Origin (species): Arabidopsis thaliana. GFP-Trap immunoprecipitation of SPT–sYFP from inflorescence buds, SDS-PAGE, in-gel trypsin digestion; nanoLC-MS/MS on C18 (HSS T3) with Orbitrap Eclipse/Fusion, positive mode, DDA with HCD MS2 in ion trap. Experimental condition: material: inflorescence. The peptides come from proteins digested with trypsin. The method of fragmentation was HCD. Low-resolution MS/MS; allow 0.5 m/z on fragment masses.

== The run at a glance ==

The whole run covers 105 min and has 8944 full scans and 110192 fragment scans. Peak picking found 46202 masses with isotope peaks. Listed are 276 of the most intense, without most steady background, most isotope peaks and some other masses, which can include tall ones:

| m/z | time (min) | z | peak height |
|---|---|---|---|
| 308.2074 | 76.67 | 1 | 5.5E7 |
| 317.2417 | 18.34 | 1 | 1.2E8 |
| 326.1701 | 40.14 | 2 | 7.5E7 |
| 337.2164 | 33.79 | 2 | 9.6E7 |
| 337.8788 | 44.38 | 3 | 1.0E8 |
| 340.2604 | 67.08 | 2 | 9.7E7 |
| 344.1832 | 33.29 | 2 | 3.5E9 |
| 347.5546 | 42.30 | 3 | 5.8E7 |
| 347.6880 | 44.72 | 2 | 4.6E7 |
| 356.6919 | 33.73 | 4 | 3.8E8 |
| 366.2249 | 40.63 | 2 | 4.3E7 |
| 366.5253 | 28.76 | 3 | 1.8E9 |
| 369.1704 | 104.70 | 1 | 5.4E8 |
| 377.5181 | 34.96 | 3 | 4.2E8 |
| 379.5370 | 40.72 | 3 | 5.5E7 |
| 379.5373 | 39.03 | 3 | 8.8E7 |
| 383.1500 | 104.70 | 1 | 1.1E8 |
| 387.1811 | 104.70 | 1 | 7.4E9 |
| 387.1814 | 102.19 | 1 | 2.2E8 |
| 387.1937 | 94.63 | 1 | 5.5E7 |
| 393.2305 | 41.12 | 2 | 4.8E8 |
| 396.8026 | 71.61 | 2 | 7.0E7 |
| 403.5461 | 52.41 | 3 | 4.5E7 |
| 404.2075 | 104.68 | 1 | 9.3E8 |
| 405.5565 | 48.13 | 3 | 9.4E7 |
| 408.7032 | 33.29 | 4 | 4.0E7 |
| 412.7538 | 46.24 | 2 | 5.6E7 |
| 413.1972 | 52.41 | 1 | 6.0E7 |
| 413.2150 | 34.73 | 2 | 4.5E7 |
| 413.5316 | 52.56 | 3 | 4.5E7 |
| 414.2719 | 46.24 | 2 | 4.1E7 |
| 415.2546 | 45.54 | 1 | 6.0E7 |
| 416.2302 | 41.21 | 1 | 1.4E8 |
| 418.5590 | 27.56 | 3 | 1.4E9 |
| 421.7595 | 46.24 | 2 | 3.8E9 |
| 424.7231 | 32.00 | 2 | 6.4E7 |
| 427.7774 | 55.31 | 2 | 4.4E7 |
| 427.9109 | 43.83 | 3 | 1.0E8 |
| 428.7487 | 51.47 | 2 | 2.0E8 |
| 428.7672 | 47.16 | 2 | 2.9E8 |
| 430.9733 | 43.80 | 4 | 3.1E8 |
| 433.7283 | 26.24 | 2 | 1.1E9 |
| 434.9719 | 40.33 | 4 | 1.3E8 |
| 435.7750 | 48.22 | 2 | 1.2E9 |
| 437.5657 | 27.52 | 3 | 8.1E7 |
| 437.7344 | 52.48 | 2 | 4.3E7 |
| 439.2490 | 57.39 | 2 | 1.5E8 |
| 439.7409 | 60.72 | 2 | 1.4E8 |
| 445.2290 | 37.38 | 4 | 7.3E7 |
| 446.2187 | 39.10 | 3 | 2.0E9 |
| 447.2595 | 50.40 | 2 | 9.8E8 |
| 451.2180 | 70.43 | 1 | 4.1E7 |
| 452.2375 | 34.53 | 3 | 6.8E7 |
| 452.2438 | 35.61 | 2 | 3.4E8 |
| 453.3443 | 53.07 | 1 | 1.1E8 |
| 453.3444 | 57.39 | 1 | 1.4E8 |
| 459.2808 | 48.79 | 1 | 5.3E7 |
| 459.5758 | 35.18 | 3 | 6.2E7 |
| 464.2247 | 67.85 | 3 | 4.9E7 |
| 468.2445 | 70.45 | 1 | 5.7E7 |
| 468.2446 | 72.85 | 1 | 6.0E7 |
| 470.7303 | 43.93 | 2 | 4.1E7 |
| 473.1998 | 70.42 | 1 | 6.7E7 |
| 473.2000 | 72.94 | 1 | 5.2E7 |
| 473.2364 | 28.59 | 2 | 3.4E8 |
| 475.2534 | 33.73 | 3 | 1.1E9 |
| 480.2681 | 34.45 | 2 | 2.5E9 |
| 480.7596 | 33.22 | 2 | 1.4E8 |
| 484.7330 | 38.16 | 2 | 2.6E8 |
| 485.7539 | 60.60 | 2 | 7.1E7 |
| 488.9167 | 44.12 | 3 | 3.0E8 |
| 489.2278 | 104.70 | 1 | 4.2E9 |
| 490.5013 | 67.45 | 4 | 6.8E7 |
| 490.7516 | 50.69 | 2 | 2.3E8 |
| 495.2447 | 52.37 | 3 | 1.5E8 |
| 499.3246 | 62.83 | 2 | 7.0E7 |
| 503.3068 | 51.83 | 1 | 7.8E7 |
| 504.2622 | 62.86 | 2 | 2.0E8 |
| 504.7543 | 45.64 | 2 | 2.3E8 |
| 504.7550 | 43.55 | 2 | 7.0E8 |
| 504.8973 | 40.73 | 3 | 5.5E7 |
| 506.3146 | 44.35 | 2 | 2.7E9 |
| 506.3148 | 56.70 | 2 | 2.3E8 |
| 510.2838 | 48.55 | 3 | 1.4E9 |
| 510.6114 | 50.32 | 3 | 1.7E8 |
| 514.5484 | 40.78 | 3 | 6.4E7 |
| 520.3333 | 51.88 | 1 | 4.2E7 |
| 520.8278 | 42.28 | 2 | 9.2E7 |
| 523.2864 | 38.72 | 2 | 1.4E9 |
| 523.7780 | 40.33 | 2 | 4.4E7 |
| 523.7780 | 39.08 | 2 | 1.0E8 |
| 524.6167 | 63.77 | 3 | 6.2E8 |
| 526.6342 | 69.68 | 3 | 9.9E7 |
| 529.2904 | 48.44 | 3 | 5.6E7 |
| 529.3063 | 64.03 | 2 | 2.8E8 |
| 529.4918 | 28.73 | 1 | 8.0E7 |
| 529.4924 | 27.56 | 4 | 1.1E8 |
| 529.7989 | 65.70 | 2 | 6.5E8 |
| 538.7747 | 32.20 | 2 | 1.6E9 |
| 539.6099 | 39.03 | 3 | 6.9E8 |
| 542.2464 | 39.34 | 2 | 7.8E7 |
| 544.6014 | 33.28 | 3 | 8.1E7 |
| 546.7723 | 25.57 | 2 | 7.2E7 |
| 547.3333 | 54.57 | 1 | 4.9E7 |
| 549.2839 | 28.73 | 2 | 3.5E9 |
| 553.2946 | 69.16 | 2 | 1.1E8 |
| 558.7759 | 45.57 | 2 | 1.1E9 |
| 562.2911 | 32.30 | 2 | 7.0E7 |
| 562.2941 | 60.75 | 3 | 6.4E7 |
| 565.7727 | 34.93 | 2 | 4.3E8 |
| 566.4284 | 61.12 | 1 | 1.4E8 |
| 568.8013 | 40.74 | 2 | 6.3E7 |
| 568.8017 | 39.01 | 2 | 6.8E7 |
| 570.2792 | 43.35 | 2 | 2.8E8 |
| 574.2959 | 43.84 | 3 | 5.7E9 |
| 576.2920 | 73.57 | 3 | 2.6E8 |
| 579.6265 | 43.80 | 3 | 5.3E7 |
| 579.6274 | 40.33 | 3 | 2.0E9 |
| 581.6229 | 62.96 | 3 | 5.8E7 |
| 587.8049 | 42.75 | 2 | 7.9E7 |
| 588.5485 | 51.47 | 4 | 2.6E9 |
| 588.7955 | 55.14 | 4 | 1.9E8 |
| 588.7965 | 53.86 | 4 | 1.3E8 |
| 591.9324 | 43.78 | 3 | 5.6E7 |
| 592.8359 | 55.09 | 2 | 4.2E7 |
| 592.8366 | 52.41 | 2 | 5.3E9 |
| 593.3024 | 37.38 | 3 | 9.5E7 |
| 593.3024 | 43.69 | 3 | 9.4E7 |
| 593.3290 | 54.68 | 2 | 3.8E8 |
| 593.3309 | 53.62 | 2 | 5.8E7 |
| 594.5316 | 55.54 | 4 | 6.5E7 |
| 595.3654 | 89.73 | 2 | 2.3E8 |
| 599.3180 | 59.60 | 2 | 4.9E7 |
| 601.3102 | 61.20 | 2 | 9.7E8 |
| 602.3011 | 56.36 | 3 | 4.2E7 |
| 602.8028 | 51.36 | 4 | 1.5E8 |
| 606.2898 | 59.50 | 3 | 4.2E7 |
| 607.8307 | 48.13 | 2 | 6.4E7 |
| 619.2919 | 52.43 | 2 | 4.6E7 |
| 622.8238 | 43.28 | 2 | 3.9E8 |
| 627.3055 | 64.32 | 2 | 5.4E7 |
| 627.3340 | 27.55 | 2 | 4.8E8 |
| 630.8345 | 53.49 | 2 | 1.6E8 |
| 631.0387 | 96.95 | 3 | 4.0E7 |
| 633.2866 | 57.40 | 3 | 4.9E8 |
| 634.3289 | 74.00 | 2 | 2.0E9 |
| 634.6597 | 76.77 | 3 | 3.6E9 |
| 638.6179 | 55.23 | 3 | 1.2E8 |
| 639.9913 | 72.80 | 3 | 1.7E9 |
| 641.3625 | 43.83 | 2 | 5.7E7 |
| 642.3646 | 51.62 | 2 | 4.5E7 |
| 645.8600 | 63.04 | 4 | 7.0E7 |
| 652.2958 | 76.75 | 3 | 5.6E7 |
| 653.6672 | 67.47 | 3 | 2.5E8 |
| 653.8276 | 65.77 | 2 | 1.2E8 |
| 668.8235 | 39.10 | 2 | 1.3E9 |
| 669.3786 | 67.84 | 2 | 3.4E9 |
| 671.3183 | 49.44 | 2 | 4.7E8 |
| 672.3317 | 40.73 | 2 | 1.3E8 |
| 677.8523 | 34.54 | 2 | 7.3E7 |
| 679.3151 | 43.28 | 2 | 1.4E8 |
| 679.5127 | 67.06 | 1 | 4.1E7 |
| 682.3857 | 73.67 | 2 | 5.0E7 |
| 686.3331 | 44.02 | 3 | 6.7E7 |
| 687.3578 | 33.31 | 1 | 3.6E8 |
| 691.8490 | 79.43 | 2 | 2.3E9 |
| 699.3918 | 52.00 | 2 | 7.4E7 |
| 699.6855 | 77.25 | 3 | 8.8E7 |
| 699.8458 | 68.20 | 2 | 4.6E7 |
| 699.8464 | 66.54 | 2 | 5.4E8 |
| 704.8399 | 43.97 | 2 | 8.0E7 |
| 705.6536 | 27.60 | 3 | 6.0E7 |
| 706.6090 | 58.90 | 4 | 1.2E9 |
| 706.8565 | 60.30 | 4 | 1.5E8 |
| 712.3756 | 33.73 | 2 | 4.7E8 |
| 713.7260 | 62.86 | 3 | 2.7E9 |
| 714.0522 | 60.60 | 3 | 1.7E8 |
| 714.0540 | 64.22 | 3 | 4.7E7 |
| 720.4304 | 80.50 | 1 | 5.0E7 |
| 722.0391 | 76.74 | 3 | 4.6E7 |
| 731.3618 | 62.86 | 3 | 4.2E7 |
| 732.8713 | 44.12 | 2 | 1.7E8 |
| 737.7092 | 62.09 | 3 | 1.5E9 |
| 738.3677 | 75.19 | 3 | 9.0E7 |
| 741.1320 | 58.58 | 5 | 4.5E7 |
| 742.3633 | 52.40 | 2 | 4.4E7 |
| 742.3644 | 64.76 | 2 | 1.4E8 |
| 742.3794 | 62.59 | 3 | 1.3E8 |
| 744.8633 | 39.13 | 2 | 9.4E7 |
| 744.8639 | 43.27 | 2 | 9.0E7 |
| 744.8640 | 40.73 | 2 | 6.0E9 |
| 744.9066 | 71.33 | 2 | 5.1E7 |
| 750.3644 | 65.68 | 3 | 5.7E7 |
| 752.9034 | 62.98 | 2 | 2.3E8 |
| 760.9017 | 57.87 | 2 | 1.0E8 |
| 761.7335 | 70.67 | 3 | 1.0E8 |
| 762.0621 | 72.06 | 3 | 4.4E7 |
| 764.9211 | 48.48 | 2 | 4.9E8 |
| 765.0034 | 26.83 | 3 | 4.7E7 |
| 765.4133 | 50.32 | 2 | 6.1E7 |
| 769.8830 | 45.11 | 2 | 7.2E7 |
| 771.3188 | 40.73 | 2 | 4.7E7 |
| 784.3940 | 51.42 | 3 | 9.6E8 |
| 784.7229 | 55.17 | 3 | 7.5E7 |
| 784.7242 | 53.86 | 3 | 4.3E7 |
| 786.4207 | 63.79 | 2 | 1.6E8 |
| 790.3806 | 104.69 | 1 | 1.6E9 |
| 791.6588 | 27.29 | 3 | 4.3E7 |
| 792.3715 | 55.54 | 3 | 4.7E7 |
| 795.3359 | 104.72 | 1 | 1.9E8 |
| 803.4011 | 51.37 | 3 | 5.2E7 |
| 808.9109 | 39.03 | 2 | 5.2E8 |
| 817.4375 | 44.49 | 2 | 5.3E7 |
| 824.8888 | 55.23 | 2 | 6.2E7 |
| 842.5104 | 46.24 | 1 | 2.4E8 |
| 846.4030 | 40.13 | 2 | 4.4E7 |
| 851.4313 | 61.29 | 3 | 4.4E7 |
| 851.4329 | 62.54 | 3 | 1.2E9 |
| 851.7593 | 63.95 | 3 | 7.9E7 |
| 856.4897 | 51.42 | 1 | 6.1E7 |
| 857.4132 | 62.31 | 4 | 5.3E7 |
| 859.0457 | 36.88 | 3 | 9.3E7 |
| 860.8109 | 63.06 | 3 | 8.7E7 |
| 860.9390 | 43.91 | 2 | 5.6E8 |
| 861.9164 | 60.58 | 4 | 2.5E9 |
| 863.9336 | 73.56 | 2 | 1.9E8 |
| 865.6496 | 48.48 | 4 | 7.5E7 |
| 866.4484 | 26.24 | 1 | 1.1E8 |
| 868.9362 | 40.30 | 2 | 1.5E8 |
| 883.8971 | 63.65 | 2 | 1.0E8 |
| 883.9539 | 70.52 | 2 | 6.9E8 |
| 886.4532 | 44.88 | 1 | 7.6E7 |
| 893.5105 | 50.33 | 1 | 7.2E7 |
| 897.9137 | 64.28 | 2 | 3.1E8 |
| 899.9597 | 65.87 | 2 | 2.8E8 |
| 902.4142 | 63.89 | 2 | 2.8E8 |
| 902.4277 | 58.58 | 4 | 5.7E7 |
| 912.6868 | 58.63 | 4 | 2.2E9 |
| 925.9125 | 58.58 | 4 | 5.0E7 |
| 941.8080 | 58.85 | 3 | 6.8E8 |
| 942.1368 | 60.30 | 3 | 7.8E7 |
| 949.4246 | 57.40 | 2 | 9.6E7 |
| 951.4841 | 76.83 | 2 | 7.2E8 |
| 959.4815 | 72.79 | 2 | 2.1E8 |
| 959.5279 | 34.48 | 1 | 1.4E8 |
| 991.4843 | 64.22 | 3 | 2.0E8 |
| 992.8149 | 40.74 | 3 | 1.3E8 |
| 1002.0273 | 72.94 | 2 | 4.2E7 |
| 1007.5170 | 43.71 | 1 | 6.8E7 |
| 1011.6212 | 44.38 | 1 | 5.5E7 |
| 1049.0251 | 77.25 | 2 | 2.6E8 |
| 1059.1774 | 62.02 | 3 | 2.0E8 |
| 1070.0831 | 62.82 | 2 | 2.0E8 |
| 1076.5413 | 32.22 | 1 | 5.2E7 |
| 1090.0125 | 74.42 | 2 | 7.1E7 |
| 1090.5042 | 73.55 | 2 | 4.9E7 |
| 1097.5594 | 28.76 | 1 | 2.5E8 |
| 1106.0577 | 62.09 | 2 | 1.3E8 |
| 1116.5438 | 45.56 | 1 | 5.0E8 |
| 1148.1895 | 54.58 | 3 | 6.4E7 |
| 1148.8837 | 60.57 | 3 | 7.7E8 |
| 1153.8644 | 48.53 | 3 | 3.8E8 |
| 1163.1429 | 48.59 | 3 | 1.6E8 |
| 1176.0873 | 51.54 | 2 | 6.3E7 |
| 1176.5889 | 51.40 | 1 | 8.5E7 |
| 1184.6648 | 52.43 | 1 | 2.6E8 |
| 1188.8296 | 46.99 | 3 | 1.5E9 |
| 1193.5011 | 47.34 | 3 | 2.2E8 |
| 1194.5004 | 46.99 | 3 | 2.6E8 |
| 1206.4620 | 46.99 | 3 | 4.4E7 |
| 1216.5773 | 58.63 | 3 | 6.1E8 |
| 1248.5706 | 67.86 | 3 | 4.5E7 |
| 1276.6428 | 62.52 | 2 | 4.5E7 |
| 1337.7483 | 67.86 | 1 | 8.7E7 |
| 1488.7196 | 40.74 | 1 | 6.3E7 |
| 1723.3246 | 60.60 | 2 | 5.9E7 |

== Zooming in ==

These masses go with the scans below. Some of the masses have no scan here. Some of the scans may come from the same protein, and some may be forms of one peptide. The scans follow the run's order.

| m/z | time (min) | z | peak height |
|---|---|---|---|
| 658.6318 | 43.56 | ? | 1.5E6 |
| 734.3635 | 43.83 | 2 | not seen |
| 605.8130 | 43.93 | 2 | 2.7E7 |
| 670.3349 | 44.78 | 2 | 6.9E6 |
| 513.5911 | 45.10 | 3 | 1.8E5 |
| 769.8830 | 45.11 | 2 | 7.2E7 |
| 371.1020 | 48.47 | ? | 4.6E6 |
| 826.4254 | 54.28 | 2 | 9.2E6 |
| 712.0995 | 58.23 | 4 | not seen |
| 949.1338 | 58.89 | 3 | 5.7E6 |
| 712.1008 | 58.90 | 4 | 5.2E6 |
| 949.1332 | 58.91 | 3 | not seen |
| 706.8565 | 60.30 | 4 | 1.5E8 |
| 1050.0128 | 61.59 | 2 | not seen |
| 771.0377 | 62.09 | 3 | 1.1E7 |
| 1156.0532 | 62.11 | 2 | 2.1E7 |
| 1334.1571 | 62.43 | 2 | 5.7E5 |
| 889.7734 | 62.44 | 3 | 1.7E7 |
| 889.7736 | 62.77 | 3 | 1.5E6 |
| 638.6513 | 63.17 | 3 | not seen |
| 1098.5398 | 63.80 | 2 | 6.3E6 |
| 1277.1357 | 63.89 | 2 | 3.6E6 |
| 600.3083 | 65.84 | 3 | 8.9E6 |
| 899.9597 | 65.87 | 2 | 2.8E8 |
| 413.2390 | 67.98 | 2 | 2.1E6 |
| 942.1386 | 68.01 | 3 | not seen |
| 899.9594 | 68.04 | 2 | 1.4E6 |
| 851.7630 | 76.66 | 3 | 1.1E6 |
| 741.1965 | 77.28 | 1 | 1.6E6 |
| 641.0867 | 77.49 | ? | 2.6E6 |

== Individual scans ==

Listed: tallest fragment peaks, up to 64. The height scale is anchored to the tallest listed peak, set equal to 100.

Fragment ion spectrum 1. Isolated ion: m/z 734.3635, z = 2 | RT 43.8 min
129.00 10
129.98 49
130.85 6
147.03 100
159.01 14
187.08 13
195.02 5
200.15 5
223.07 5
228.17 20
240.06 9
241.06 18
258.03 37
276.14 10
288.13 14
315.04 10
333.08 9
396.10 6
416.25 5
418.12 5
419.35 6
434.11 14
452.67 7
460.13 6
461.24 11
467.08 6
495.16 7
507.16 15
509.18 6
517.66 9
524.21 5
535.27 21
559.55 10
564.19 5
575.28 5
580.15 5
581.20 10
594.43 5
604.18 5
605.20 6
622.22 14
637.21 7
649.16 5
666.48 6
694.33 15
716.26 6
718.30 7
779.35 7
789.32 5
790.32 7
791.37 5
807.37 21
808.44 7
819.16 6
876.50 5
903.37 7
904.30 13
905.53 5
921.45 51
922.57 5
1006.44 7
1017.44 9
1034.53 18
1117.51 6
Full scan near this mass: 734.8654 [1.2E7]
Best hit: LNIGHSNANITGEQ
Conf.: firm
Explained peaks:
* 129.00 = y1-H2O+
* 129.98 = y1-NH3+ or y2-NH3++
* 147.03 = y1+
* 200.15 = a2+
* 228.17 = b2+
* 258.03 = y2-H2O+
* 276.14 = y2+
* 315.04 = y3-H2O+
* 333.08 = y3+
* 434.11 = y4+
* 461.24 = b9++
* 535.27 = b5+
* 564.19 = y11++
* 594.43 = a6+
* 605.20 = b6-NH3+
* 622.22 = b6+
* 718.30 = b7-H2O+
* 779.35 = a8+
* 789.32 = b8-H2O+
* 790.32 = b8-NH3+
* 807.37 = b8+
* 808.44 = b8+ isotope
* 903.37 = b9-H2O+
* 904.30 = b9-NH3+
* 921.45 = b9+
* 922.57 = b9+ isotope
* 1017.44 = b10-NH3+
* 1034.53 = b10+
* 1117.51 = b11-H2O+

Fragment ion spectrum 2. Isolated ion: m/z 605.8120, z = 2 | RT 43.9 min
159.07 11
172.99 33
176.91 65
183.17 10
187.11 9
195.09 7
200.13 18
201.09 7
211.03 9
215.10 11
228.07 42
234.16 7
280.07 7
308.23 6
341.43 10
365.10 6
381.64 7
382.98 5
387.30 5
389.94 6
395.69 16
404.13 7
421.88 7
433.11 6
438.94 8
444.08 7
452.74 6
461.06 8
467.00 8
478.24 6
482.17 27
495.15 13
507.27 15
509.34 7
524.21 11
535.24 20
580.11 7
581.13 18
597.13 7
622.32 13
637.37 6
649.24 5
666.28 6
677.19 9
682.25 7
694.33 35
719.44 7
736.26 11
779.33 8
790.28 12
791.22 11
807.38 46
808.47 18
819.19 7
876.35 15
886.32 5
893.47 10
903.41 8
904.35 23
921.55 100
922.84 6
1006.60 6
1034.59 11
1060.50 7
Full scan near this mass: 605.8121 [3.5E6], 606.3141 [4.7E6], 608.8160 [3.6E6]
Against scan 1, this peptide measures about 257.10 Da lighter. Recurring here: that scan's b2+, b5+, b6+, b8+, b9+ and b10+. Shifted by that mass: scan 1's y4+ to 176.91 (y2+ here).
Best hit: LNIGHSNANITG
Conf.: firm
Explained peaks:
* 159.07 = y2-H2O+
* 176.91 = y2+
* 200.13 = a2+
* 211.03 = b2-NH3+
* 228.07 = b2+
* 404.13 = y4+
* 507.27 = a5+
* 535.24 = b5+
* 622.32 = b6+
* 719.44 = b7-NH3+
* 736.26 = b7+
* 779.33 = a8+
* 790.28 = b8-NH3+
* 807.38 = b8+
* 808.47 = b8+ isotope
* 903.41 = b9-H2O+
* 904.35 = b9-NH3+
* 921.55 = b9+
* 1006.60 = a10+
* 1034.59 = b10+

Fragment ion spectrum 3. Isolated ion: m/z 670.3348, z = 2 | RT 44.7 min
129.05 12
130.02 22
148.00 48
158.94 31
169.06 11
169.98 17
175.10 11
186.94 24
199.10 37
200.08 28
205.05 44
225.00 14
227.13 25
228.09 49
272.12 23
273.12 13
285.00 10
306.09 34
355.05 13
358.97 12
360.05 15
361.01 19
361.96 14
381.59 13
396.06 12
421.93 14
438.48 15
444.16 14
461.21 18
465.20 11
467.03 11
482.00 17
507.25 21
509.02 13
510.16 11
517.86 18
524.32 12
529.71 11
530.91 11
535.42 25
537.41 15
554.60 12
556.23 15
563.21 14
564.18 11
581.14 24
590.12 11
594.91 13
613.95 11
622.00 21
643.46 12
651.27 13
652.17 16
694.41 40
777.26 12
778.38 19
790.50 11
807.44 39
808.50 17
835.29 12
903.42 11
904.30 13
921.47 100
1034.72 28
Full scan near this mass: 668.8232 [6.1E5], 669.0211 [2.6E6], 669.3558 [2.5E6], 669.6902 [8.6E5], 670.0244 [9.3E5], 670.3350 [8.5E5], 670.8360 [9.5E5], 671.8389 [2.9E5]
Relative to scan 1, the neutral mass is about 128.06 Da lighter. The peaks in common include that scan's b2+, b5+, b8+ and b9+. Moved by the same mass: that scan's y2+ to 148.00 (y1+ here), y3+ to 205.05 (y2+ here), y4+ to 306.09 (y3+ here).
Best hit: LNIGHSNANITGE
Conf.: firm
Explained peaks:
* 130.02 = y1-H2O+
* 148.00 = y1+
* 205.05 = y2+
* 228.09 = b2+
* 306.09 = y3+
* 507.25 = a5+
* 535.42 = b5+
* 613.95 = y12++
* 807.44 = b8+
* 808.50 = b8+ isotope
* 903.42 = b9-H2O+
* 921.47 = b9+

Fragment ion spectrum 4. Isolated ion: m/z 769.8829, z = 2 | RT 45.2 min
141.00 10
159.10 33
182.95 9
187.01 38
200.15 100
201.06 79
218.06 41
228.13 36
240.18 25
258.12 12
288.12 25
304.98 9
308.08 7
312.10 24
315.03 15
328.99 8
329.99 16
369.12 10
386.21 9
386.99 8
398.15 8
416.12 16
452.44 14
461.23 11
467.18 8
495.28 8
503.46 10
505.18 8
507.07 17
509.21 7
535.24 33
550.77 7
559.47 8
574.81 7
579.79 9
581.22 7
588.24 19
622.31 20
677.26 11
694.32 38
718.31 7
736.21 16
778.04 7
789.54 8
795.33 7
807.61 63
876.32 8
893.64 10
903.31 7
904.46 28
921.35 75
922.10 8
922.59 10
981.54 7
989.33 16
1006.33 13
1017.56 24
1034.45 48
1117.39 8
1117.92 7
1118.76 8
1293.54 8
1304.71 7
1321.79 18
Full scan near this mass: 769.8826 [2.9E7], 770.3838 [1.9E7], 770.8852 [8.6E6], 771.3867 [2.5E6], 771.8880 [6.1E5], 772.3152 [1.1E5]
Relative to scan 1, the neutral mass is about 71.04 Da heavier. Recurring here: scan 1's b2+, b5+, b6+, b9+, b9++ and b10+. Shifted by that mass: that scan's y1+ to 218.06 (y2+ here), y4+ to 505.18 (y5+ here).
Best hit: LNIGHSNANITGEQA
Conf.: firm
Explained peaks:
* 200.15 = a2+
* 218.06 = y2+
* 228.13 = b2+
* 329.99 = y3-NH3+
* 386.21 = y4-H2O+
* 398.15 = b4+
* 461.23 = b9++
* 505.18 = y5+
* 535.24 = b5+
* 622.31 = b6+
* 718.31 = b7-H2O+
* 736.21 = b7+
* 903.31 = b9-H2O+
* 904.46 = b9-NH3+
* 921.35 = b9+
* 1017.56 = b10-NH3+
* 1034.45 = b10+
* 1293.54 = y13-H2O+
* 1304.71 = b13-NH3+

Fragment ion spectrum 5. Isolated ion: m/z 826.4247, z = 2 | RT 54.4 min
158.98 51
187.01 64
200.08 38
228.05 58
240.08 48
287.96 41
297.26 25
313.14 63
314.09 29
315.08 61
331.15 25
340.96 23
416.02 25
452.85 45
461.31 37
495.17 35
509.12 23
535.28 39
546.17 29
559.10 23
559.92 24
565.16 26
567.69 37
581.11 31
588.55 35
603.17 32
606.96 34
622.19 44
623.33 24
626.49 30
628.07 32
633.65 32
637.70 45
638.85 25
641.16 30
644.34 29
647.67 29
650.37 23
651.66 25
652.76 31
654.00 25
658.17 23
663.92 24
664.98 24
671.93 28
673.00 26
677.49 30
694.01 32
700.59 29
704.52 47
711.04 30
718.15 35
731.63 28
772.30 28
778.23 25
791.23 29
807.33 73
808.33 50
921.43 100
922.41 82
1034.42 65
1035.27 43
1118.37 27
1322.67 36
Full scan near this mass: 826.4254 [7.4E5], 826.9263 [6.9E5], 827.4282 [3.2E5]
Compared with scan 4, the neutral mass is about 113.08 Da heavier. Recurring here: scan 4's b2+, b5+, b6+, b9+, b9++ and b10+. Moved by the same mass: scan 4's y2+ to 331.15 (y3+ here).
Best hit: LNIGHSNANITGEQAL
Conf.: firm
Explained peaks:
* 200.08 = a2+
* 228.05 = b2+
* 313.14 = a3+ or y3-H2O+
* 331.15 = y3+
* 461.31 = b9++
* 535.28 = b5+
* 622.19 = b6+
* 628.07 = y12++
* 807.33 = b8+
* 921.43 = b9+
* 1034.42 = b10+
* 1035.27 = b10+ isotope

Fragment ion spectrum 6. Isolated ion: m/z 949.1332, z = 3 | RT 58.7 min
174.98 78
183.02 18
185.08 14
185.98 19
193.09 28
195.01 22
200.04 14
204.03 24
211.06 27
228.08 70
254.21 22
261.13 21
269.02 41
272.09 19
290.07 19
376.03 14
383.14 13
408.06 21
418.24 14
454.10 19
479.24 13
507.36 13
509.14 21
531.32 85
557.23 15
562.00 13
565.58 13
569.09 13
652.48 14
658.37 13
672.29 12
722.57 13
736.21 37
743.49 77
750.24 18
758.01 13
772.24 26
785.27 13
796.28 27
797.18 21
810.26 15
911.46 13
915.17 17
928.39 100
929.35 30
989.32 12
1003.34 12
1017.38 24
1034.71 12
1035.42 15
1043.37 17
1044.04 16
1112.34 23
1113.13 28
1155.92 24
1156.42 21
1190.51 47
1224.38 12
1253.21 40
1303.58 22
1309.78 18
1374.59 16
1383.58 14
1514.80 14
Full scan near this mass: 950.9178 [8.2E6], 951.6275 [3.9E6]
Best hit: LNIGHSNANITGEQALFDGQPDLKDR with a sodium ion in place of a proton (+21.982 Da) (unlocalised)
Conf.: good
Explained peaks:
* 174.98 = y1+
* 200.04 = a2+
* 211.06 = b2-NH3+
* 228.08 = b2+
* 272.09 = y2-H2O+
* 290.07 = y2+
* 418.24 = y3+
* 531.32 = y4+
* 652.48 = y11++
* 672.29 = b13++
* 736.21 = b7+ or b14++
* 911.46 = y25+++ or y8-NH3+
* 928.39 = y8+
* 929.35 = y8+ isotope
* 1017.38 = b10-NH3+
* 1043.37 = y9+
* 1112.34 = y20++
* 1155.92 = y21++
* 1190.51 = y10+
* 1224.38 = y22++
* 1253.21 = y23++
* 1303.58 = y11+
* 1309.78 = y24++
* 1374.59 = y12+

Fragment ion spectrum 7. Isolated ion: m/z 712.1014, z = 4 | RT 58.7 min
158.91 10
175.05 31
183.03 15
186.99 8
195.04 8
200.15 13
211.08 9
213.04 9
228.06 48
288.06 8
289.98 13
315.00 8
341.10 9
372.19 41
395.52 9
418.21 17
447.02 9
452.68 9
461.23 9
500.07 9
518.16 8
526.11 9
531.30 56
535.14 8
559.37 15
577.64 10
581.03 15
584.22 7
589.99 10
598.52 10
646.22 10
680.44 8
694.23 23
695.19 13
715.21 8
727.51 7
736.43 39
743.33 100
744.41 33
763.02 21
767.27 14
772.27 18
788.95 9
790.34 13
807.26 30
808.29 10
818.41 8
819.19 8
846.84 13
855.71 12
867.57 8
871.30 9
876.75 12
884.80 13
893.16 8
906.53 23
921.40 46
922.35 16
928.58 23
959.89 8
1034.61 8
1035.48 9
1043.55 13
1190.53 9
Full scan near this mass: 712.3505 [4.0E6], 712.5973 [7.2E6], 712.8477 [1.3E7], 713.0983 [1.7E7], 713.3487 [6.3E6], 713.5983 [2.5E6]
The same neutral mass as scan 6, at another charge and at about the same time. Shared peaks include scan 6's b2+, y1+, y2+, y3+, y4+, y8+, y9+ and y10+.
Best hit: LNIGHSNANITGEQALFDGQPDLKDR plus a sodium ion in place of a proton (+21.982 Da), site not determined
Conf.: good
Explained peaks:
* 175.05 = y1+
* 211.08 = b2-NH3+
* 228.06 = b2+
* 289.98 = y2+
* 341.10 = b3+
* 372.19 = y6++
* 418.21 = y3+
* 461.23 = b9++
* 518.16 = b5-NH3+ or b10++
* 531.30 = y4+
* 535.14 = b5+
* 646.22 = y5+
* 680.44 = y18+++
* 727.51 = b14-H2O++
* 736.43 = b14++ or b7+
* 743.33 = y6+
* 744.41 = y6+ isotope
* 763.02 = b15-H2O++
* 790.34 = b8-NH3+
* 807.26 = b8+
* 808.29 = b8+ isotope
* 818.41 = y14-H2O++
* 871.30 = y7+
* 906.53 = y16++
* 921.40 = b9+
* 922.35 = b9+ isotope
* 928.58 = y8+
* 959.89 = b18++
* 1034.61 = b10+
* 1043.55 = y9+
* 1190.53 = y10+

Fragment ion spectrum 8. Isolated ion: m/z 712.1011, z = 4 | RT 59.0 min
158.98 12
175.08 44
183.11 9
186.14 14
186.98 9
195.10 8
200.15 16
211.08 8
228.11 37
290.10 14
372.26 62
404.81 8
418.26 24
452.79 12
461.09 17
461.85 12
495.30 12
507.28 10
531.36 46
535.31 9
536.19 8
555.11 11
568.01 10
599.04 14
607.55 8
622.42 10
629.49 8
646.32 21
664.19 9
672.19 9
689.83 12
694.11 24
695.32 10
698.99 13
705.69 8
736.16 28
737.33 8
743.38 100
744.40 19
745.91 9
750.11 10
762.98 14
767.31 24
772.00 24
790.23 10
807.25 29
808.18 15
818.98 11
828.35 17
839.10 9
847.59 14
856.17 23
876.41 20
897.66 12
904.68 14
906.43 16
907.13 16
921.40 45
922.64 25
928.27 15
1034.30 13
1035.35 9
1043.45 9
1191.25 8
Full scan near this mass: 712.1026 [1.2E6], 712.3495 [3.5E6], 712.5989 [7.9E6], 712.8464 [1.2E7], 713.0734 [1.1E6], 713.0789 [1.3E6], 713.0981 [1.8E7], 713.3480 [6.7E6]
Same precursor as scan 7 and at about the same time. Shared peaks include that scan's y2+, y3+, y4+, y5+, y6+, y6++, y9+ and y16++.
Best hit: LNIGHSNANITGEQALFDGQPDLKDR plus a sodium ion in place of a proton (+21.982 Da), site not determined
Conf.: good
Explained peaks:
* 175.08 = y1+
* 200.15 = a2+
* 211.08 = b2-NH3+
* 228.11 = b2+
* 290.10 = y2+
* 372.26 = y6++
* 418.26 = y3+
* 507.28 = a5+
* 531.36 = y4+
* 535.31 = b5+
* 622.42 = b6+
* 646.32 = y5+
* 672.19 = b13++
* 743.38 = y6+
* 744.40 = y6+ isotope
* 762.98 = b15-H2O++
* 772.00 = b15++
* 828.35 = b16++
* 856.17 = y15++
* 906.43 = y16++
* 921.40 = b9+
* 1043.45 = y9+

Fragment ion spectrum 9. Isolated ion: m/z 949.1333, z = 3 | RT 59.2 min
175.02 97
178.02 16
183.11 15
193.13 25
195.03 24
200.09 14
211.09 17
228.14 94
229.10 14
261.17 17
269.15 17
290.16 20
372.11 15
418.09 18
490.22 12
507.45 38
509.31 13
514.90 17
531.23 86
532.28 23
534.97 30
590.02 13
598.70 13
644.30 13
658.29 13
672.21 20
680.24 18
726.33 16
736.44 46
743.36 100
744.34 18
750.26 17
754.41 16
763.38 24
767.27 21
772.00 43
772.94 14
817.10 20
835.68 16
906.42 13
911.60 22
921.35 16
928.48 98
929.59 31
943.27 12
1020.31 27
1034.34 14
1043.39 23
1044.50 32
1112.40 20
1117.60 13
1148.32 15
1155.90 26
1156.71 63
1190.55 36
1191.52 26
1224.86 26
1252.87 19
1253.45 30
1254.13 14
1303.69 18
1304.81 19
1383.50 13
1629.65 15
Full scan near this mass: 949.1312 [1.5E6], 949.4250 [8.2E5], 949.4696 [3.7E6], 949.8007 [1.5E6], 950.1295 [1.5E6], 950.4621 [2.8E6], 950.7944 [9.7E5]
Same precursor as scan 6. Recurring here: scan 6's y8+, y9+, y10+, y11+, y20++, y21++, y22++ and y23++.
Best hit: LNIGHSNANITGEQALFDGQPDLKDR plus a sodium ion in place of a proton (+21.982 Da), site not determined
Conf.: good
Explained peaks:
* 175.02 = y1+
* 200.09 = a2+
* 211.09 = b2-NH3+
* 228.14 = b2+
* 290.16 = y2+
* 372.11 = y6++
* 418.09 = y3+
* 531.23 = y4+
* 532.28 = y4+ isotope
* 672.21 = b13++
* 726.33 = y6-NH3+
* 736.44 = b14++ or b7+
* 743.36 = y6+
* 744.34 = y6+ isotope
* 772.00 = b15++
* 906.42 = y16++
* 911.60 = y25+++ or y8-NH3+
* 921.35 = b9+
* 928.48 = y8+
* 929.59 = y8+ isotope
* 943.27 = precursor-H2O+++
* 1020.31 = y18++
* 1034.34 = b10+
* 1043.39 = y9+
* 1112.40 = y20++
* 1117.60 = b11-H2O+
* 1155.90 = y21++
* 1190.55 = y10+
* 1191.52 = y10+ isotope
* 1224.86 = y22++
* 1253.45 = y23++
* 1303.69 = y11+

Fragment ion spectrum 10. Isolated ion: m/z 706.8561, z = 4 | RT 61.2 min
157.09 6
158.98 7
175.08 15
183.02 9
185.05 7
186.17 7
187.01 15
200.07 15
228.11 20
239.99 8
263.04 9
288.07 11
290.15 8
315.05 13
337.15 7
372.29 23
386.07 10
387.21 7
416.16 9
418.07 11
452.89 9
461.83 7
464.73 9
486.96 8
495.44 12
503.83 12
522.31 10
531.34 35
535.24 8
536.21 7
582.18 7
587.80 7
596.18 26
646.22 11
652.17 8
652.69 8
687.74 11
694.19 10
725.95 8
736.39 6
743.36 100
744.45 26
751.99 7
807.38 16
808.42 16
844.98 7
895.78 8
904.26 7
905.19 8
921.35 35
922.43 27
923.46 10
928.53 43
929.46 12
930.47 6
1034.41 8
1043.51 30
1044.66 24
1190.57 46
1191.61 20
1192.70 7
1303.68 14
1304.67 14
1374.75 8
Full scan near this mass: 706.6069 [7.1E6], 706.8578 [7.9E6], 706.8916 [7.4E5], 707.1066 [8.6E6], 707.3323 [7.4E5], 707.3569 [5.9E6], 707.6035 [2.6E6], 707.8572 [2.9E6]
Best hit: LNIGHSNANITGEQALFDGQPDLKDR with an M+1 precursor
Conf.: fair
Other possibilities: LNIGHSNAN(+0.98)ITGEQALFDGQPDLKDR, speculative
Deamidation and a 13C precursor both add about 1 Da.
Explained peaks for the first candidate:
* 157.09 = y1-H2O+
* 175.08 = y1+
* 200.07 = a2+
* 228.11 = b2+
* 290.15 = y2+
* 372.29 = y6++
* 418.07 = y3+
* 464.73 = y8++
* 522.31 = y9++
* 531.34 = y4+
* 535.24 = b5+
* 646.22 = y5+
* 687.74 = y12++
* 736.39 = b7+
* 743.36 = y6+
* 744.45 = y6+ isotope
* 807.38 = b8+
* 844.98 = y15++
* 895.78 = y16++
* 921.35 = b9+
* 922.43 = b9+ isotope
* 928.53 = y8+
* 929.46 = y8+ isotope
* 1034.41 = b10+
* 1043.51 = y9+
* 1190.57 = y10+
* 1191.61 = y10+ isotope
* 1303.68 = y11+
* 1374.75 = y12+

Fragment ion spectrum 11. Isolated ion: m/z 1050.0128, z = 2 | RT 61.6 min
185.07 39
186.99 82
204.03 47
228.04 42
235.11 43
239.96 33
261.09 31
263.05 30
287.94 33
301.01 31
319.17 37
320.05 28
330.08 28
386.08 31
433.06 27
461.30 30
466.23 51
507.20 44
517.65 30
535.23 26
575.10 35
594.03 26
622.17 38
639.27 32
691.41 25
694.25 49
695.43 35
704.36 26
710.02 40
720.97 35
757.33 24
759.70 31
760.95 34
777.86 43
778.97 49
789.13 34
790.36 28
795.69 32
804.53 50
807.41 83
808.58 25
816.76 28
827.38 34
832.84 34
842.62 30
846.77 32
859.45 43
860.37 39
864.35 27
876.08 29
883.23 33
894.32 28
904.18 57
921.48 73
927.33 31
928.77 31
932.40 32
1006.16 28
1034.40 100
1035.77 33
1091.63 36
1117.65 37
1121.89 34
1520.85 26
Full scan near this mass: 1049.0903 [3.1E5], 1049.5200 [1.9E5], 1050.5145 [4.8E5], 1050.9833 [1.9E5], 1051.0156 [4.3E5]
Compared with scan 5, the neutral mass is about 447.18 Da heavier. Shared peaks include that scan's b2+, b5+, b6+, b8+, b9+ and b10+.
Best hit: LNIGHSNANITGEQALFDGQ
Conf.: firm
Explained peaks:
* 204.03 = y2+
* 228.04 = b2+
* 319.17 = y3+
* 466.23 = y4+
* 517.65 = b10++
* 535.23 = b5+
* 622.17 = b6+
* 807.41 = b8+
* 808.58 = b8+ isotope
* 842.62 = y16-H2O++
* 921.48 = b9+
* 1034.40 = b10+
* 1520.85 = b15+

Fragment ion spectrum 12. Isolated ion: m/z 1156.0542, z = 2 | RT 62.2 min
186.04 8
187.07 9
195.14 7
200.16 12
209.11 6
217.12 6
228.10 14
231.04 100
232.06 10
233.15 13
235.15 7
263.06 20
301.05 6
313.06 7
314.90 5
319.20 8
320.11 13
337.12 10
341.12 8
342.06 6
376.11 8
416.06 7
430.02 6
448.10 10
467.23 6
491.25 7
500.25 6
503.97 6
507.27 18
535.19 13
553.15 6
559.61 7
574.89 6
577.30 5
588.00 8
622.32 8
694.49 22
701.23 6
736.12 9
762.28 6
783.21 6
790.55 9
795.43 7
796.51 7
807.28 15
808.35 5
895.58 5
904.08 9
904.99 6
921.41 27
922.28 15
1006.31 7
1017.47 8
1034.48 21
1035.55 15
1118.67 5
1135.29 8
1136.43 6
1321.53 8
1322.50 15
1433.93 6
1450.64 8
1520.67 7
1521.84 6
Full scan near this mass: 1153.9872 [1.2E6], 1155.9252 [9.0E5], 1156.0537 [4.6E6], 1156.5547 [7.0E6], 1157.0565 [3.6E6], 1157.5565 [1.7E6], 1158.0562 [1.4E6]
Against scan 11, this peptide measures about 212.08 Da heavier. The peaks in common include scan 11's b2+, b5+, b6+, b8+, b9+, b10+ and b15+. Shifted by that mass: scan 11's y2+ to 416.06 (y4+ here).
Best hit: LNIGHSNANITGEQALFDGQPD
Conf.: firm
Explained peaks:
* 200.16 = a2+
* 228.10 = b2+
* 231.04 = y2+
* 313.06 = a3+
* 416.06 = y4+
* 507.27 = a5+
* 535.19 = b5+
* 622.32 = b6+
* 807.28 = b8+
* 808.35 = b8+ isotope
* 921.41 = b9+
* 922.28 = b9+ isotope
* 1017.47 = b10-NH3+
* 1034.48 = b10+
* 1035.55 = b10+ isotope
* 1321.53 = b13+
* 1520.67 = b15+
* 1521.84 = b15+ isotope

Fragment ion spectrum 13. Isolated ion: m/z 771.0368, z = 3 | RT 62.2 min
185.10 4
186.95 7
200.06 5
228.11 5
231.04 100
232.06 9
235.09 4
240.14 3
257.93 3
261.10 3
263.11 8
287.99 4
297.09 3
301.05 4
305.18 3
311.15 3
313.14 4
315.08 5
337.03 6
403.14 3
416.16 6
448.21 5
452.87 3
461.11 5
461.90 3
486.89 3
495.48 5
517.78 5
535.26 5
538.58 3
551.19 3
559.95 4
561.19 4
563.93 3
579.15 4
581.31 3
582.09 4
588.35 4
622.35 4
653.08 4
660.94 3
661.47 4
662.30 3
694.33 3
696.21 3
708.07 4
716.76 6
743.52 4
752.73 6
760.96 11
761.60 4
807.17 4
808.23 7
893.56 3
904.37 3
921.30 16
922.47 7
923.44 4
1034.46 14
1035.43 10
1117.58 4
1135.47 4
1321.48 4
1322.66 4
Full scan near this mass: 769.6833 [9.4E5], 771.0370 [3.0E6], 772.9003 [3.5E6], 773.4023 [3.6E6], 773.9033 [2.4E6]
The same neutral mass as scan 12, in a different charge state and at about the same time. The peaks in common include scan 12's b2+, b5+, b6+, b9+, b10+, y2+ and y4+.
Best hit: LNIGHSNANITGEQALFDGQPD
Conf.: firm
Explained peaks:
* 200.06 = a2+
* 228.11 = b2+
* 231.04 = y2+
* 313.14 = a3+
* 416.16 = y4+
* 517.78 = b10++
* 535.26 = b5+
* 622.35 = b6+
* 661.47 = b13++
* 760.96 = b15++
* 904.37 = b9-NH3+
* 921.30 = b9+
* 922.47 = b9+ isotope
* 1034.46 = b10+
* 1035.43 = b10+ isotope
* 1135.47 = b11+

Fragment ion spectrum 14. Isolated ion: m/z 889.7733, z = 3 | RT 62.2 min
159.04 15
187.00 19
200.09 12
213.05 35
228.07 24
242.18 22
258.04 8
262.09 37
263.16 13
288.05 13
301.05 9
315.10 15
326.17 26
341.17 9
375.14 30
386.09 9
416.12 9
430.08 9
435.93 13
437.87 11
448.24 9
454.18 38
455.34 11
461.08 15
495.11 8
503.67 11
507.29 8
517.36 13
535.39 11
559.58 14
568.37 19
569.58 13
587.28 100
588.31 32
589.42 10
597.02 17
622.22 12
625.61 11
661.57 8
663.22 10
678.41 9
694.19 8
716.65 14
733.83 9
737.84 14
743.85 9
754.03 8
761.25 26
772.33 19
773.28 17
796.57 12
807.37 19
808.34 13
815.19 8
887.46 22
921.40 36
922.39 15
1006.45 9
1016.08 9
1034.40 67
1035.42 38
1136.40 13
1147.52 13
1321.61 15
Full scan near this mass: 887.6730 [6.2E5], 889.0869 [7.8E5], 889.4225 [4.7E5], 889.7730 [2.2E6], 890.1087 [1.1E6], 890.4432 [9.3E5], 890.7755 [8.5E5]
Relative to scan 12, this peptide measures about 356.20 Da heavier. Recurring here: that scan's b2+, b5+, b6+, b8+, b9+ and b13+. Shifted by that mass: scan 12's y2+ to 587.28 (y5+ here), y4+ to 772.33 (y7+ here).
Best hit: LNIGHSNANITGEQALFDGQPDLKD
Conf.: firm
Explained peaks:
* 200.09 = a2+
* 228.07 = b2+
* 262.09 = y2+
* 341.17 = b3+
* 375.14 = y3+
* 507.29 = a5+
* 535.39 = b5+
* 568.37 = b11++
* 587.28 = y5+
* 588.31 = y5+ isotope
* 597.02 = b12++
* 622.22 = b6+
* 661.57 = b13++
* 772.33 = y7+
* 807.37 = b8+
* 887.46 = y8+
* 921.40 = b9+
* 922.39 = b9+ isotope
* 1006.45 = a10+
* 1034.40 = y9+
* 1035.42 = y9+ isotope
* 1147.52 = y10+
* 1321.61 = b13+

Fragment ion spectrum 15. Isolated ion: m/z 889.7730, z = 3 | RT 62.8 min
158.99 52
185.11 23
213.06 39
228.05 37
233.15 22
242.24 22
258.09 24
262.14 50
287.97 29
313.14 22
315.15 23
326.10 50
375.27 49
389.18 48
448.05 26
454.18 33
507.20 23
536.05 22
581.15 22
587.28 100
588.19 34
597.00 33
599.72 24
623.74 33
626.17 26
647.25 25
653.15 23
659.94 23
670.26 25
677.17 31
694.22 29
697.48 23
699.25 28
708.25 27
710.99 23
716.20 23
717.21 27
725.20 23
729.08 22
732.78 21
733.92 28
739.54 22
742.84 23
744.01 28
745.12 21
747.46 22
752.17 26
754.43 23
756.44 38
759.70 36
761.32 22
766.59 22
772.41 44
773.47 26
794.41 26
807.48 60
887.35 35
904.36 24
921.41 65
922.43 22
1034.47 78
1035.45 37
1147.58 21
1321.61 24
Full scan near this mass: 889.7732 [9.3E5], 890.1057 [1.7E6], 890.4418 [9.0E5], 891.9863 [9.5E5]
The same precursor as scan 14. Shared peaks include that scan's b13+, y2+, y3+, y5+, y7+, y8+, y9+ and y10+.
Best hit: LNIGHSNANITGEQALFDGQPDLKD
Conf.: firm
Explained peaks:
* 228.05 = b2+
* 262.14 = y2+
* 313.14 = a3+
* 375.27 = y3+
* 587.28 = y5+
* 588.19 = y5+ isotope
* 597.00 = b12++
* 725.20 = b14++
* 754.43 = y7-H2O+
* 761.32 = b15++
* 772.41 = y7+
* 773.47 = y7+ isotope
* 807.48 = b8+
* 887.35 = y8+
* 904.36 = b9-NH3+
* 921.41 = b9+
* 922.43 = b9+ isotope
* 1034.47 = y9+
* 1035.45 = y9+ isotope
* 1147.58 = y10+
* 1321.61 = b13+

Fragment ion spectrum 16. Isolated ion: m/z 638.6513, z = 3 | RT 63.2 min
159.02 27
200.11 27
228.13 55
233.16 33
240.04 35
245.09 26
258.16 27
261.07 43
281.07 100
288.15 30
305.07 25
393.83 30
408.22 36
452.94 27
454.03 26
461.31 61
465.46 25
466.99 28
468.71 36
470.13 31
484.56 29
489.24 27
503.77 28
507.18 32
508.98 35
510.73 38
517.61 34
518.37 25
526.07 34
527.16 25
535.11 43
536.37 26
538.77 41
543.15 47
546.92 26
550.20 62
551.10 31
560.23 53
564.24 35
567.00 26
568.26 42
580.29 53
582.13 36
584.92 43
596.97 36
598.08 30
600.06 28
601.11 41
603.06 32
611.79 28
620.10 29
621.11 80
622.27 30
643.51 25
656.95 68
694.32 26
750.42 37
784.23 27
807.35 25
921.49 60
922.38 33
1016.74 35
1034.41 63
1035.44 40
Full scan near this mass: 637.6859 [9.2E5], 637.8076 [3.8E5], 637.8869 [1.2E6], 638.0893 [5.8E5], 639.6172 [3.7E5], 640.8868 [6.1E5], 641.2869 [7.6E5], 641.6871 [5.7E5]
Compared with scan 11, the neutral mass is about 185.08 Da lighter. Shared peaks include scan 11's b2+, b5+, b8+, b9+, b10+ and b10++. Shifted by that mass: scan 11's y4+ to 281.07 (y2+ here).
Best hit: LNIGHSNANITGEQALFD
Conf.: firm
Explained peaks:
* 200.11 = a2+
* 228.13 = b2+
* 281.07 = y2+
* 461.31 = b9++
* 517.61 = b10++
* 535.11 = b5+
* 568.26 = b11++
* 596.97 = b12++
* 807.35 = b8+
* 921.49 = b9+
* 922.38 = b9+ isotope
* 1034.41 = b10+
* 1035.44 = b10+ isotope

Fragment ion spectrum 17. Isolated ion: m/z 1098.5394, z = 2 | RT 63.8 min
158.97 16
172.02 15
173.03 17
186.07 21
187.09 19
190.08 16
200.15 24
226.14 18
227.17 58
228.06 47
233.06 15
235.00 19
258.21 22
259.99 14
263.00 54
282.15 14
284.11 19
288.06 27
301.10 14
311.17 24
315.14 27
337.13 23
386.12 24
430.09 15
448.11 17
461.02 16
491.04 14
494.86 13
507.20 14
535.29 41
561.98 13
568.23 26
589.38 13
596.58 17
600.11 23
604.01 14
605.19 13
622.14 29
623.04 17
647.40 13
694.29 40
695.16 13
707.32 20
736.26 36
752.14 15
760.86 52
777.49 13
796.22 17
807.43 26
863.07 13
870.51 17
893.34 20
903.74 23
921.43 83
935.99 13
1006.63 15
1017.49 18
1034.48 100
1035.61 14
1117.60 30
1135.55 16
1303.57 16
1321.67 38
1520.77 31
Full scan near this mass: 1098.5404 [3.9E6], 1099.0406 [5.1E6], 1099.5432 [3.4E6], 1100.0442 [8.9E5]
Relative to scan 11, the neutral mass is about 97.05 Da heavier. The peaks in common include that scan's b5+, b8+, b9+, b10+ and b15+. Moved by the same mass: scan 11's y2+ to 301.10 (y3+ here).
Best hit: LNIGHSNANITGEQALFDGQP
Conf.: firm
Explained peaks:
* 200.15 = a2+
* 226.14 = y2-H2O+
* 284.11 = y3-NH3+
* 301.10 = y3+
* 507.20 = a5+
* 535.29 = b5+
* 736.26 = b7+
* 760.86 = b15++
* 807.43 = b8+
* 893.34 = a9+
* 921.43 = b9+
* 1017.49 = b10-NH3+
* 1034.48 = b10+
* 1035.61 = b10+ isotope
* 1117.60 = b11-H2O+
* 1135.55 = b11+
* 1303.57 = b13-H2O+
* 1321.67 = b13+
* 1520.77 = b15+

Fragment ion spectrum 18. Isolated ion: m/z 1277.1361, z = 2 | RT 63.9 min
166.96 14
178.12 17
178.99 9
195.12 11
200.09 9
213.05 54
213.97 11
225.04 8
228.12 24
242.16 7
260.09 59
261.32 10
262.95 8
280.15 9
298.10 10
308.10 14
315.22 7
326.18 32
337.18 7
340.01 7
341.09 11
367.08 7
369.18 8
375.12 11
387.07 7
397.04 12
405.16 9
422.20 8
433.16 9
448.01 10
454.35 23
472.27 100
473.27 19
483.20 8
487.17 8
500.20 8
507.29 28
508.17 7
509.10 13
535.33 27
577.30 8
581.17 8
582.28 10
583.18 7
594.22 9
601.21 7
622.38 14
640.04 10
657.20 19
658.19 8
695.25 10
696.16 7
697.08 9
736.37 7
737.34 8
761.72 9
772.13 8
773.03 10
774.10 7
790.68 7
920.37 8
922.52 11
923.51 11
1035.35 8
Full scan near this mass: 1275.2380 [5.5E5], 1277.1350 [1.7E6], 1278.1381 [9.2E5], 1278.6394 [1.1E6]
Relative to scan 14, this peptide measures about 114.04 Da lighter. Recurring here: that scan's b2+, b3+, b5+ and b6+.
Best hit: LNIGHSN(+0.98)ANITGEQALFDGQPDLK
Conf.: tentative
Other possibilities: LNIGHSNAN(+0.98)ITGEQALFDGQPDLK, speculative
Localization is not certain.
Explained peaks for the first candidate:
* 200.09 = a2+
* 228.12 = b2+
* 242.16 = y2-H2O+
* 260.09 = y2+
* 341.09 = b3+
* 375.12 = y3+
* 454.35 = y4-H2O+
* 472.27 = y4+
* 473.27 = y4+ isotope
* 507.29 = a5+
* 535.33 = b5+
* 582.28 = y5-H2O+
* 594.22 = a6+
* 622.38 = b6+
* 657.20 = y6+
* 658.19 = y6+ isotope
* 737.34 = b7+
* 922.52 = b9+
* 1035.35 = b10+

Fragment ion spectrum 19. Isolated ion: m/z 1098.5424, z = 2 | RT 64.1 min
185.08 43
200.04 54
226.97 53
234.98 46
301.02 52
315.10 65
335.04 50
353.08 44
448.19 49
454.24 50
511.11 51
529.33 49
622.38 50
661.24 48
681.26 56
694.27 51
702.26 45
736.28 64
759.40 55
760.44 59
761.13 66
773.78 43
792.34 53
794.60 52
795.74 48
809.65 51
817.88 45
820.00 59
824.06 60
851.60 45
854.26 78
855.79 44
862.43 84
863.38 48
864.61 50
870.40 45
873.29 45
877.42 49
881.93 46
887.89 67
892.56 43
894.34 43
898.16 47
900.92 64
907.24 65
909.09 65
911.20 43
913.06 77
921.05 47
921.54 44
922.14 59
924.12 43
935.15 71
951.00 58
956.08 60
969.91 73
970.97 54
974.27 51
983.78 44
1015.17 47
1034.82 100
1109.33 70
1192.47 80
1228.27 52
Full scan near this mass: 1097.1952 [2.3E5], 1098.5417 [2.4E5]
The same precursor as scan 17 and at about the same time. Shared peaks include scan 17's b7+, b9+ and y3+.
Best hit: LNIGHSNANITGEQALFDGQP
Conf.: tentative
Explained peaks:
* 200.04 = a2+
* 301.02 = y3+
* 622.38 = b6+
* 736.28 = b7+
* 921.54 = b9+
* 1192.47 = b12+

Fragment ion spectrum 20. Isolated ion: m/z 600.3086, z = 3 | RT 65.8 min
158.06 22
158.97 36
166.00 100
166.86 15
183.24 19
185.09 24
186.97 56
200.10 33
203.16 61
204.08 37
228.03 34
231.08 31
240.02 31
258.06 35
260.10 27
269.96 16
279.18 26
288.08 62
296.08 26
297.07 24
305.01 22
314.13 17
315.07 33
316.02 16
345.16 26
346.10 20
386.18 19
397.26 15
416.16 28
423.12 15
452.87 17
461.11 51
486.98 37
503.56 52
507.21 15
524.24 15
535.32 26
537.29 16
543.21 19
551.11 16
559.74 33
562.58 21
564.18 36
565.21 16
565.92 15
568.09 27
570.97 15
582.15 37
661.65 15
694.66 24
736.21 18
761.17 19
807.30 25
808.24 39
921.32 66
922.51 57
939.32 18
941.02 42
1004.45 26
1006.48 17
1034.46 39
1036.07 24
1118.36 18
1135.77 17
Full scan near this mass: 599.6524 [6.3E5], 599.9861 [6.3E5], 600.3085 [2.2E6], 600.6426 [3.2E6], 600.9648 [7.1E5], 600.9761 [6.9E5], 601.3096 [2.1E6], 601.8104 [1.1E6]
Compared with scan 16, the neutral mass is about 115.03 Da lighter. Recurring here: scan 16's b2+, b5+, b8+, b9+, b9++, b10+ and b11++. Moved by the same mass: scan 16's y2+ to 166.00 (y1+ here).
Best hit: LNIGHSNANITGEQALF
Conf.: firm
Explained peaks:
* 166.00 = y1+
* 200.10 = a2+
* 228.03 = b2+
* 279.18 = y2+
* 461.11 = b9++
* 507.21 = a5+
* 535.32 = b5+
* 568.09 = b11++
* 661.65 = b13++
* 736.21 = b7+
* 761.17 = b15++
* 807.30 = b8+
* 921.32 = b9+
* 1034.46 = b10+

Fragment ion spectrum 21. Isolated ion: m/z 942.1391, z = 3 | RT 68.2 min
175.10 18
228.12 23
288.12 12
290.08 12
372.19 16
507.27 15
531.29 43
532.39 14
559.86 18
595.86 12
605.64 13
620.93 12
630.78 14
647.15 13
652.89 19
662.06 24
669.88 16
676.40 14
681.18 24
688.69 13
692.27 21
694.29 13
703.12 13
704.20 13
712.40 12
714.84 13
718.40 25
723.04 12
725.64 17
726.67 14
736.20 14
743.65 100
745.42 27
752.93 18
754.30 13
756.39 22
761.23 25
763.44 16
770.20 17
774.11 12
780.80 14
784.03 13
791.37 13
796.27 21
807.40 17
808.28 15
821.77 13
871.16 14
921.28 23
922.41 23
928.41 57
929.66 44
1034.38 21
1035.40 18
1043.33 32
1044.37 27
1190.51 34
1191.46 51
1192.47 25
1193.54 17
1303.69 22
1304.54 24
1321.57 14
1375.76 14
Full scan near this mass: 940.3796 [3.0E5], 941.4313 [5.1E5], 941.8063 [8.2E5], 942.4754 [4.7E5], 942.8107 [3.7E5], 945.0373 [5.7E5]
Best hit: LNIGHSNANITGEQALFDGQPDLKDR with an M+1 precursor
Conf.: fair
Explained peaks:
* 175.10 = y1+
* 228.12 = b2+
* 290.08 = y2+
* 372.19 = y6++
* 507.27 = a5+
* 531.29 = y4+
* 532.39 = y4+ isotope
* 595.86 = y10++
* 718.40 = b7-H2O+
* 725.64 = b14++
* 736.20 = b7+
* 743.65 = y6+ or y13-NH3++
* 761.23 = b15++
* 807.40 = b8+
* 921.28 = b9+
* 928.41 = y8+
* 1034.38 = b10+
* 1043.33 = y9+
* 1190.51 = y10+
* 1303.69 = y11+
* 1321.57 = b13+

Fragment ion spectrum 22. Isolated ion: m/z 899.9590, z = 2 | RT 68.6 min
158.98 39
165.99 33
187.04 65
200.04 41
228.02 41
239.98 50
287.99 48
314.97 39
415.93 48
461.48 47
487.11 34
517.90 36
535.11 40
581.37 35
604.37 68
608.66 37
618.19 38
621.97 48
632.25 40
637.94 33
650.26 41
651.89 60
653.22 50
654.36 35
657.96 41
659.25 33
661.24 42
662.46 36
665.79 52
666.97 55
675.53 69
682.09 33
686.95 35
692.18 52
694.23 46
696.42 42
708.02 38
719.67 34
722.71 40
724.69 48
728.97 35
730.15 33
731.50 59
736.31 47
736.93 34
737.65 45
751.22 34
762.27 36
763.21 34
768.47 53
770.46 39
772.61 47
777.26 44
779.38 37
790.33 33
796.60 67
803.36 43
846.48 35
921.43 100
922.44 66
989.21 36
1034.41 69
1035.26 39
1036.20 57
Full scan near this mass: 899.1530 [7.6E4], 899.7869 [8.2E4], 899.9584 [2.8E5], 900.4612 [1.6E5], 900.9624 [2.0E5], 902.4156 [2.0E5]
Same neutral mass as scan 20, at another charge, but 3 min later. Recurring here: that scan's b2+, b5+, b7+, b9+, b10+ and y1+.
Best hit: LNIGHSNANITGEQALF
Conf.: firm
Explained peaks:
* 165.99 = y1+
* 200.04 = a2+
* 228.02 = b2+
* 535.11 = b5+
* 736.31 = b7+
* 921.43 = b9+
* 922.44 = b9+ isotope
* 1034.41 = b10+
* 1035.26 = b10+ isotope

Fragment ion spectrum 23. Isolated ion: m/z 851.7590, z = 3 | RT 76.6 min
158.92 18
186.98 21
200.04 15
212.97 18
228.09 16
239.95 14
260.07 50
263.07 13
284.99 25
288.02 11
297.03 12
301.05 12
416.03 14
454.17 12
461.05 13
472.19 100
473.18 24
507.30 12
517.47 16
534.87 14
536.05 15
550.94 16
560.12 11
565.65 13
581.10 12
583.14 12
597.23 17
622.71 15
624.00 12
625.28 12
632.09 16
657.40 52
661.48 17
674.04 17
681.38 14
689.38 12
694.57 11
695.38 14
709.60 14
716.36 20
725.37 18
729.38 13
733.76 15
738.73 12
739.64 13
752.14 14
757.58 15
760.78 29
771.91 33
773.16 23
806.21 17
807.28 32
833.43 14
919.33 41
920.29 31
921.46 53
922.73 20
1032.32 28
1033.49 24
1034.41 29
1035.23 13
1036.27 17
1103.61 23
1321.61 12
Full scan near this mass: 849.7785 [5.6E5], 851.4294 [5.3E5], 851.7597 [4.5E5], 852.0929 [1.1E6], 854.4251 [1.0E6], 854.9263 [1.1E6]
Against scan 15, this peptide measures about 114.04 Da lighter. Recurring here: scan 15's b2+, b8+, b9+, b12++ and b13+.
Best hit: LNIGHSNANITGEQ(+0.98)ALFDGQPDLK
Conf.: fair
Other possibilities: LNIGHSNANITGEQALFDGQPDLK with an M+1 precursor, speculative
Explained peaks for the first candidate:
* 200.04 = a2+
* 228.09 = b2+
* 260.07 = y2+
* 454.17 = y4-H2O+
* 461.05 = b9++
* 472.19 = y4+
* 473.18 = y4+ isotope
* 597.23 = b12++
* 657.40 = y6+
* 661.48 = b13++
* 681.38 = y12++
* 709.60 = y13++
* 807.28 = b8+
* 919.33 = y8+
* 920.29 = y8+ isotope
* 921.46 = b9+
* 1032.32 = y9+
* 1034.41 = b10+
* 1035.23 = b10+ isotope
* 1103.61 = y10+
* 1321.61 = b13+

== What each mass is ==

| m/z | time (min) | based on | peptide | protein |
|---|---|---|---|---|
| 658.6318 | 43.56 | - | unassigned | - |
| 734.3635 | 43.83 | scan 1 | LNIGHSNANITGEQ | SPT |
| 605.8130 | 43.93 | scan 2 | LNIGHSNANITG | SPT |
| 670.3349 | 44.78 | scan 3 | LNIGHSNANITGE | SPT |
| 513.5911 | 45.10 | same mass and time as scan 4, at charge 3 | LNIGHSNANITGEQA | SPT |
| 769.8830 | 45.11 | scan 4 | LNIGHSNANITGEQA | SPT |
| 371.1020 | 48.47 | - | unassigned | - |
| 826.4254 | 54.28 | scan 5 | LNIGHSNANITGEQAL | SPT |
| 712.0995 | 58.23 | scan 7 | LNIGHSNANITGEQALFDGQPDLKDR with a sodium ion in place of a proton (+21.982 Da) (unlocalised) | SPT |
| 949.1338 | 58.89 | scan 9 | LNIGHSNANITGEQALFDGQPDLKDR and a sodium ion in place of a proton (+21.982 Da), position not fixed by the fragments | SPT |
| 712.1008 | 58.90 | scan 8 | LNIGHSNANITGEQALFDGQPDLKDR with a sodium ion in place of a proton (+21.982 Da); the site is not settled | SPT |
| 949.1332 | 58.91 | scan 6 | LNIGHSNANITGEQALFDGQPDLKDR + a sodium ion in place of a proton (+21.982 Da) (site open) | SPT |
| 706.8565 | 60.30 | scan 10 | LNIGHSNANITGEQALFDGQPDLKDR with an M+1 precursor (uncertain) | SPT |
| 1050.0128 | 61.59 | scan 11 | LNIGHSNANITGEQALFDGQ | SPT |
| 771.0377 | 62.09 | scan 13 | LNIGHSNANITGEQALFDGQPD | SPT |
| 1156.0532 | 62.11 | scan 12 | LNIGHSNANITGEQALFDGQPD | SPT |
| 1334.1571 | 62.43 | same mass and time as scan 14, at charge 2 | LNIGHSNANITGEQALFDGQPDLKD | SPT |
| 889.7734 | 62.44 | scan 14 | LNIGHSNANITGEQALFDGQPDLKD | SPT |
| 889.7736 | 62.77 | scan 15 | LNIGHSNANITGEQALFDGQPDLKD | SPT |
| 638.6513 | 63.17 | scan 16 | LNIGHSNANITGEQALFD | SPT |
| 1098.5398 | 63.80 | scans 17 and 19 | LNIGHSNANITGEQALFDGQP | SPT |
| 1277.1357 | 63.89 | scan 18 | LNIGHSN(+0.98)ANITGEQALFDGQPDLK (site uncertain) | SPT |
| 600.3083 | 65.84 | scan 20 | LNIGHSNANITGEQALF | SPT |
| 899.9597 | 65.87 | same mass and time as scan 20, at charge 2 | LNIGHSNANITGEQALF | SPT |
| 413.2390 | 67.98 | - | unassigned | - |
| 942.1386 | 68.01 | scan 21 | LNIGHSNANITGEQALFDGQPDLKDR with an M+1 precursor (uncertain) | SPT, if the peptide is right |
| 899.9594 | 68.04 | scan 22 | LNIGHSNANITGEQALF | SPT |
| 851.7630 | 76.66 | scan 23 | LNIGHSNANITGEQ(+0.98)ALFDGQPDLK (modification uncertain) | SPT |
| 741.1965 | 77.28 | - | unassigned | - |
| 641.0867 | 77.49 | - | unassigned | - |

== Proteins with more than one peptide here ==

- Scans 1, 2, 3, 4, 5, 6, 7, 8, 9, 10, 11, 12, 13, 14, 15, 16, 17, 18, 20, 22 and 23: 13 peptides of Transcription factor SPATULA (SPT, Q9FUA4). These scans cover residues 346-371 of its 373 residues. Scans 19 and 21 may belong here too.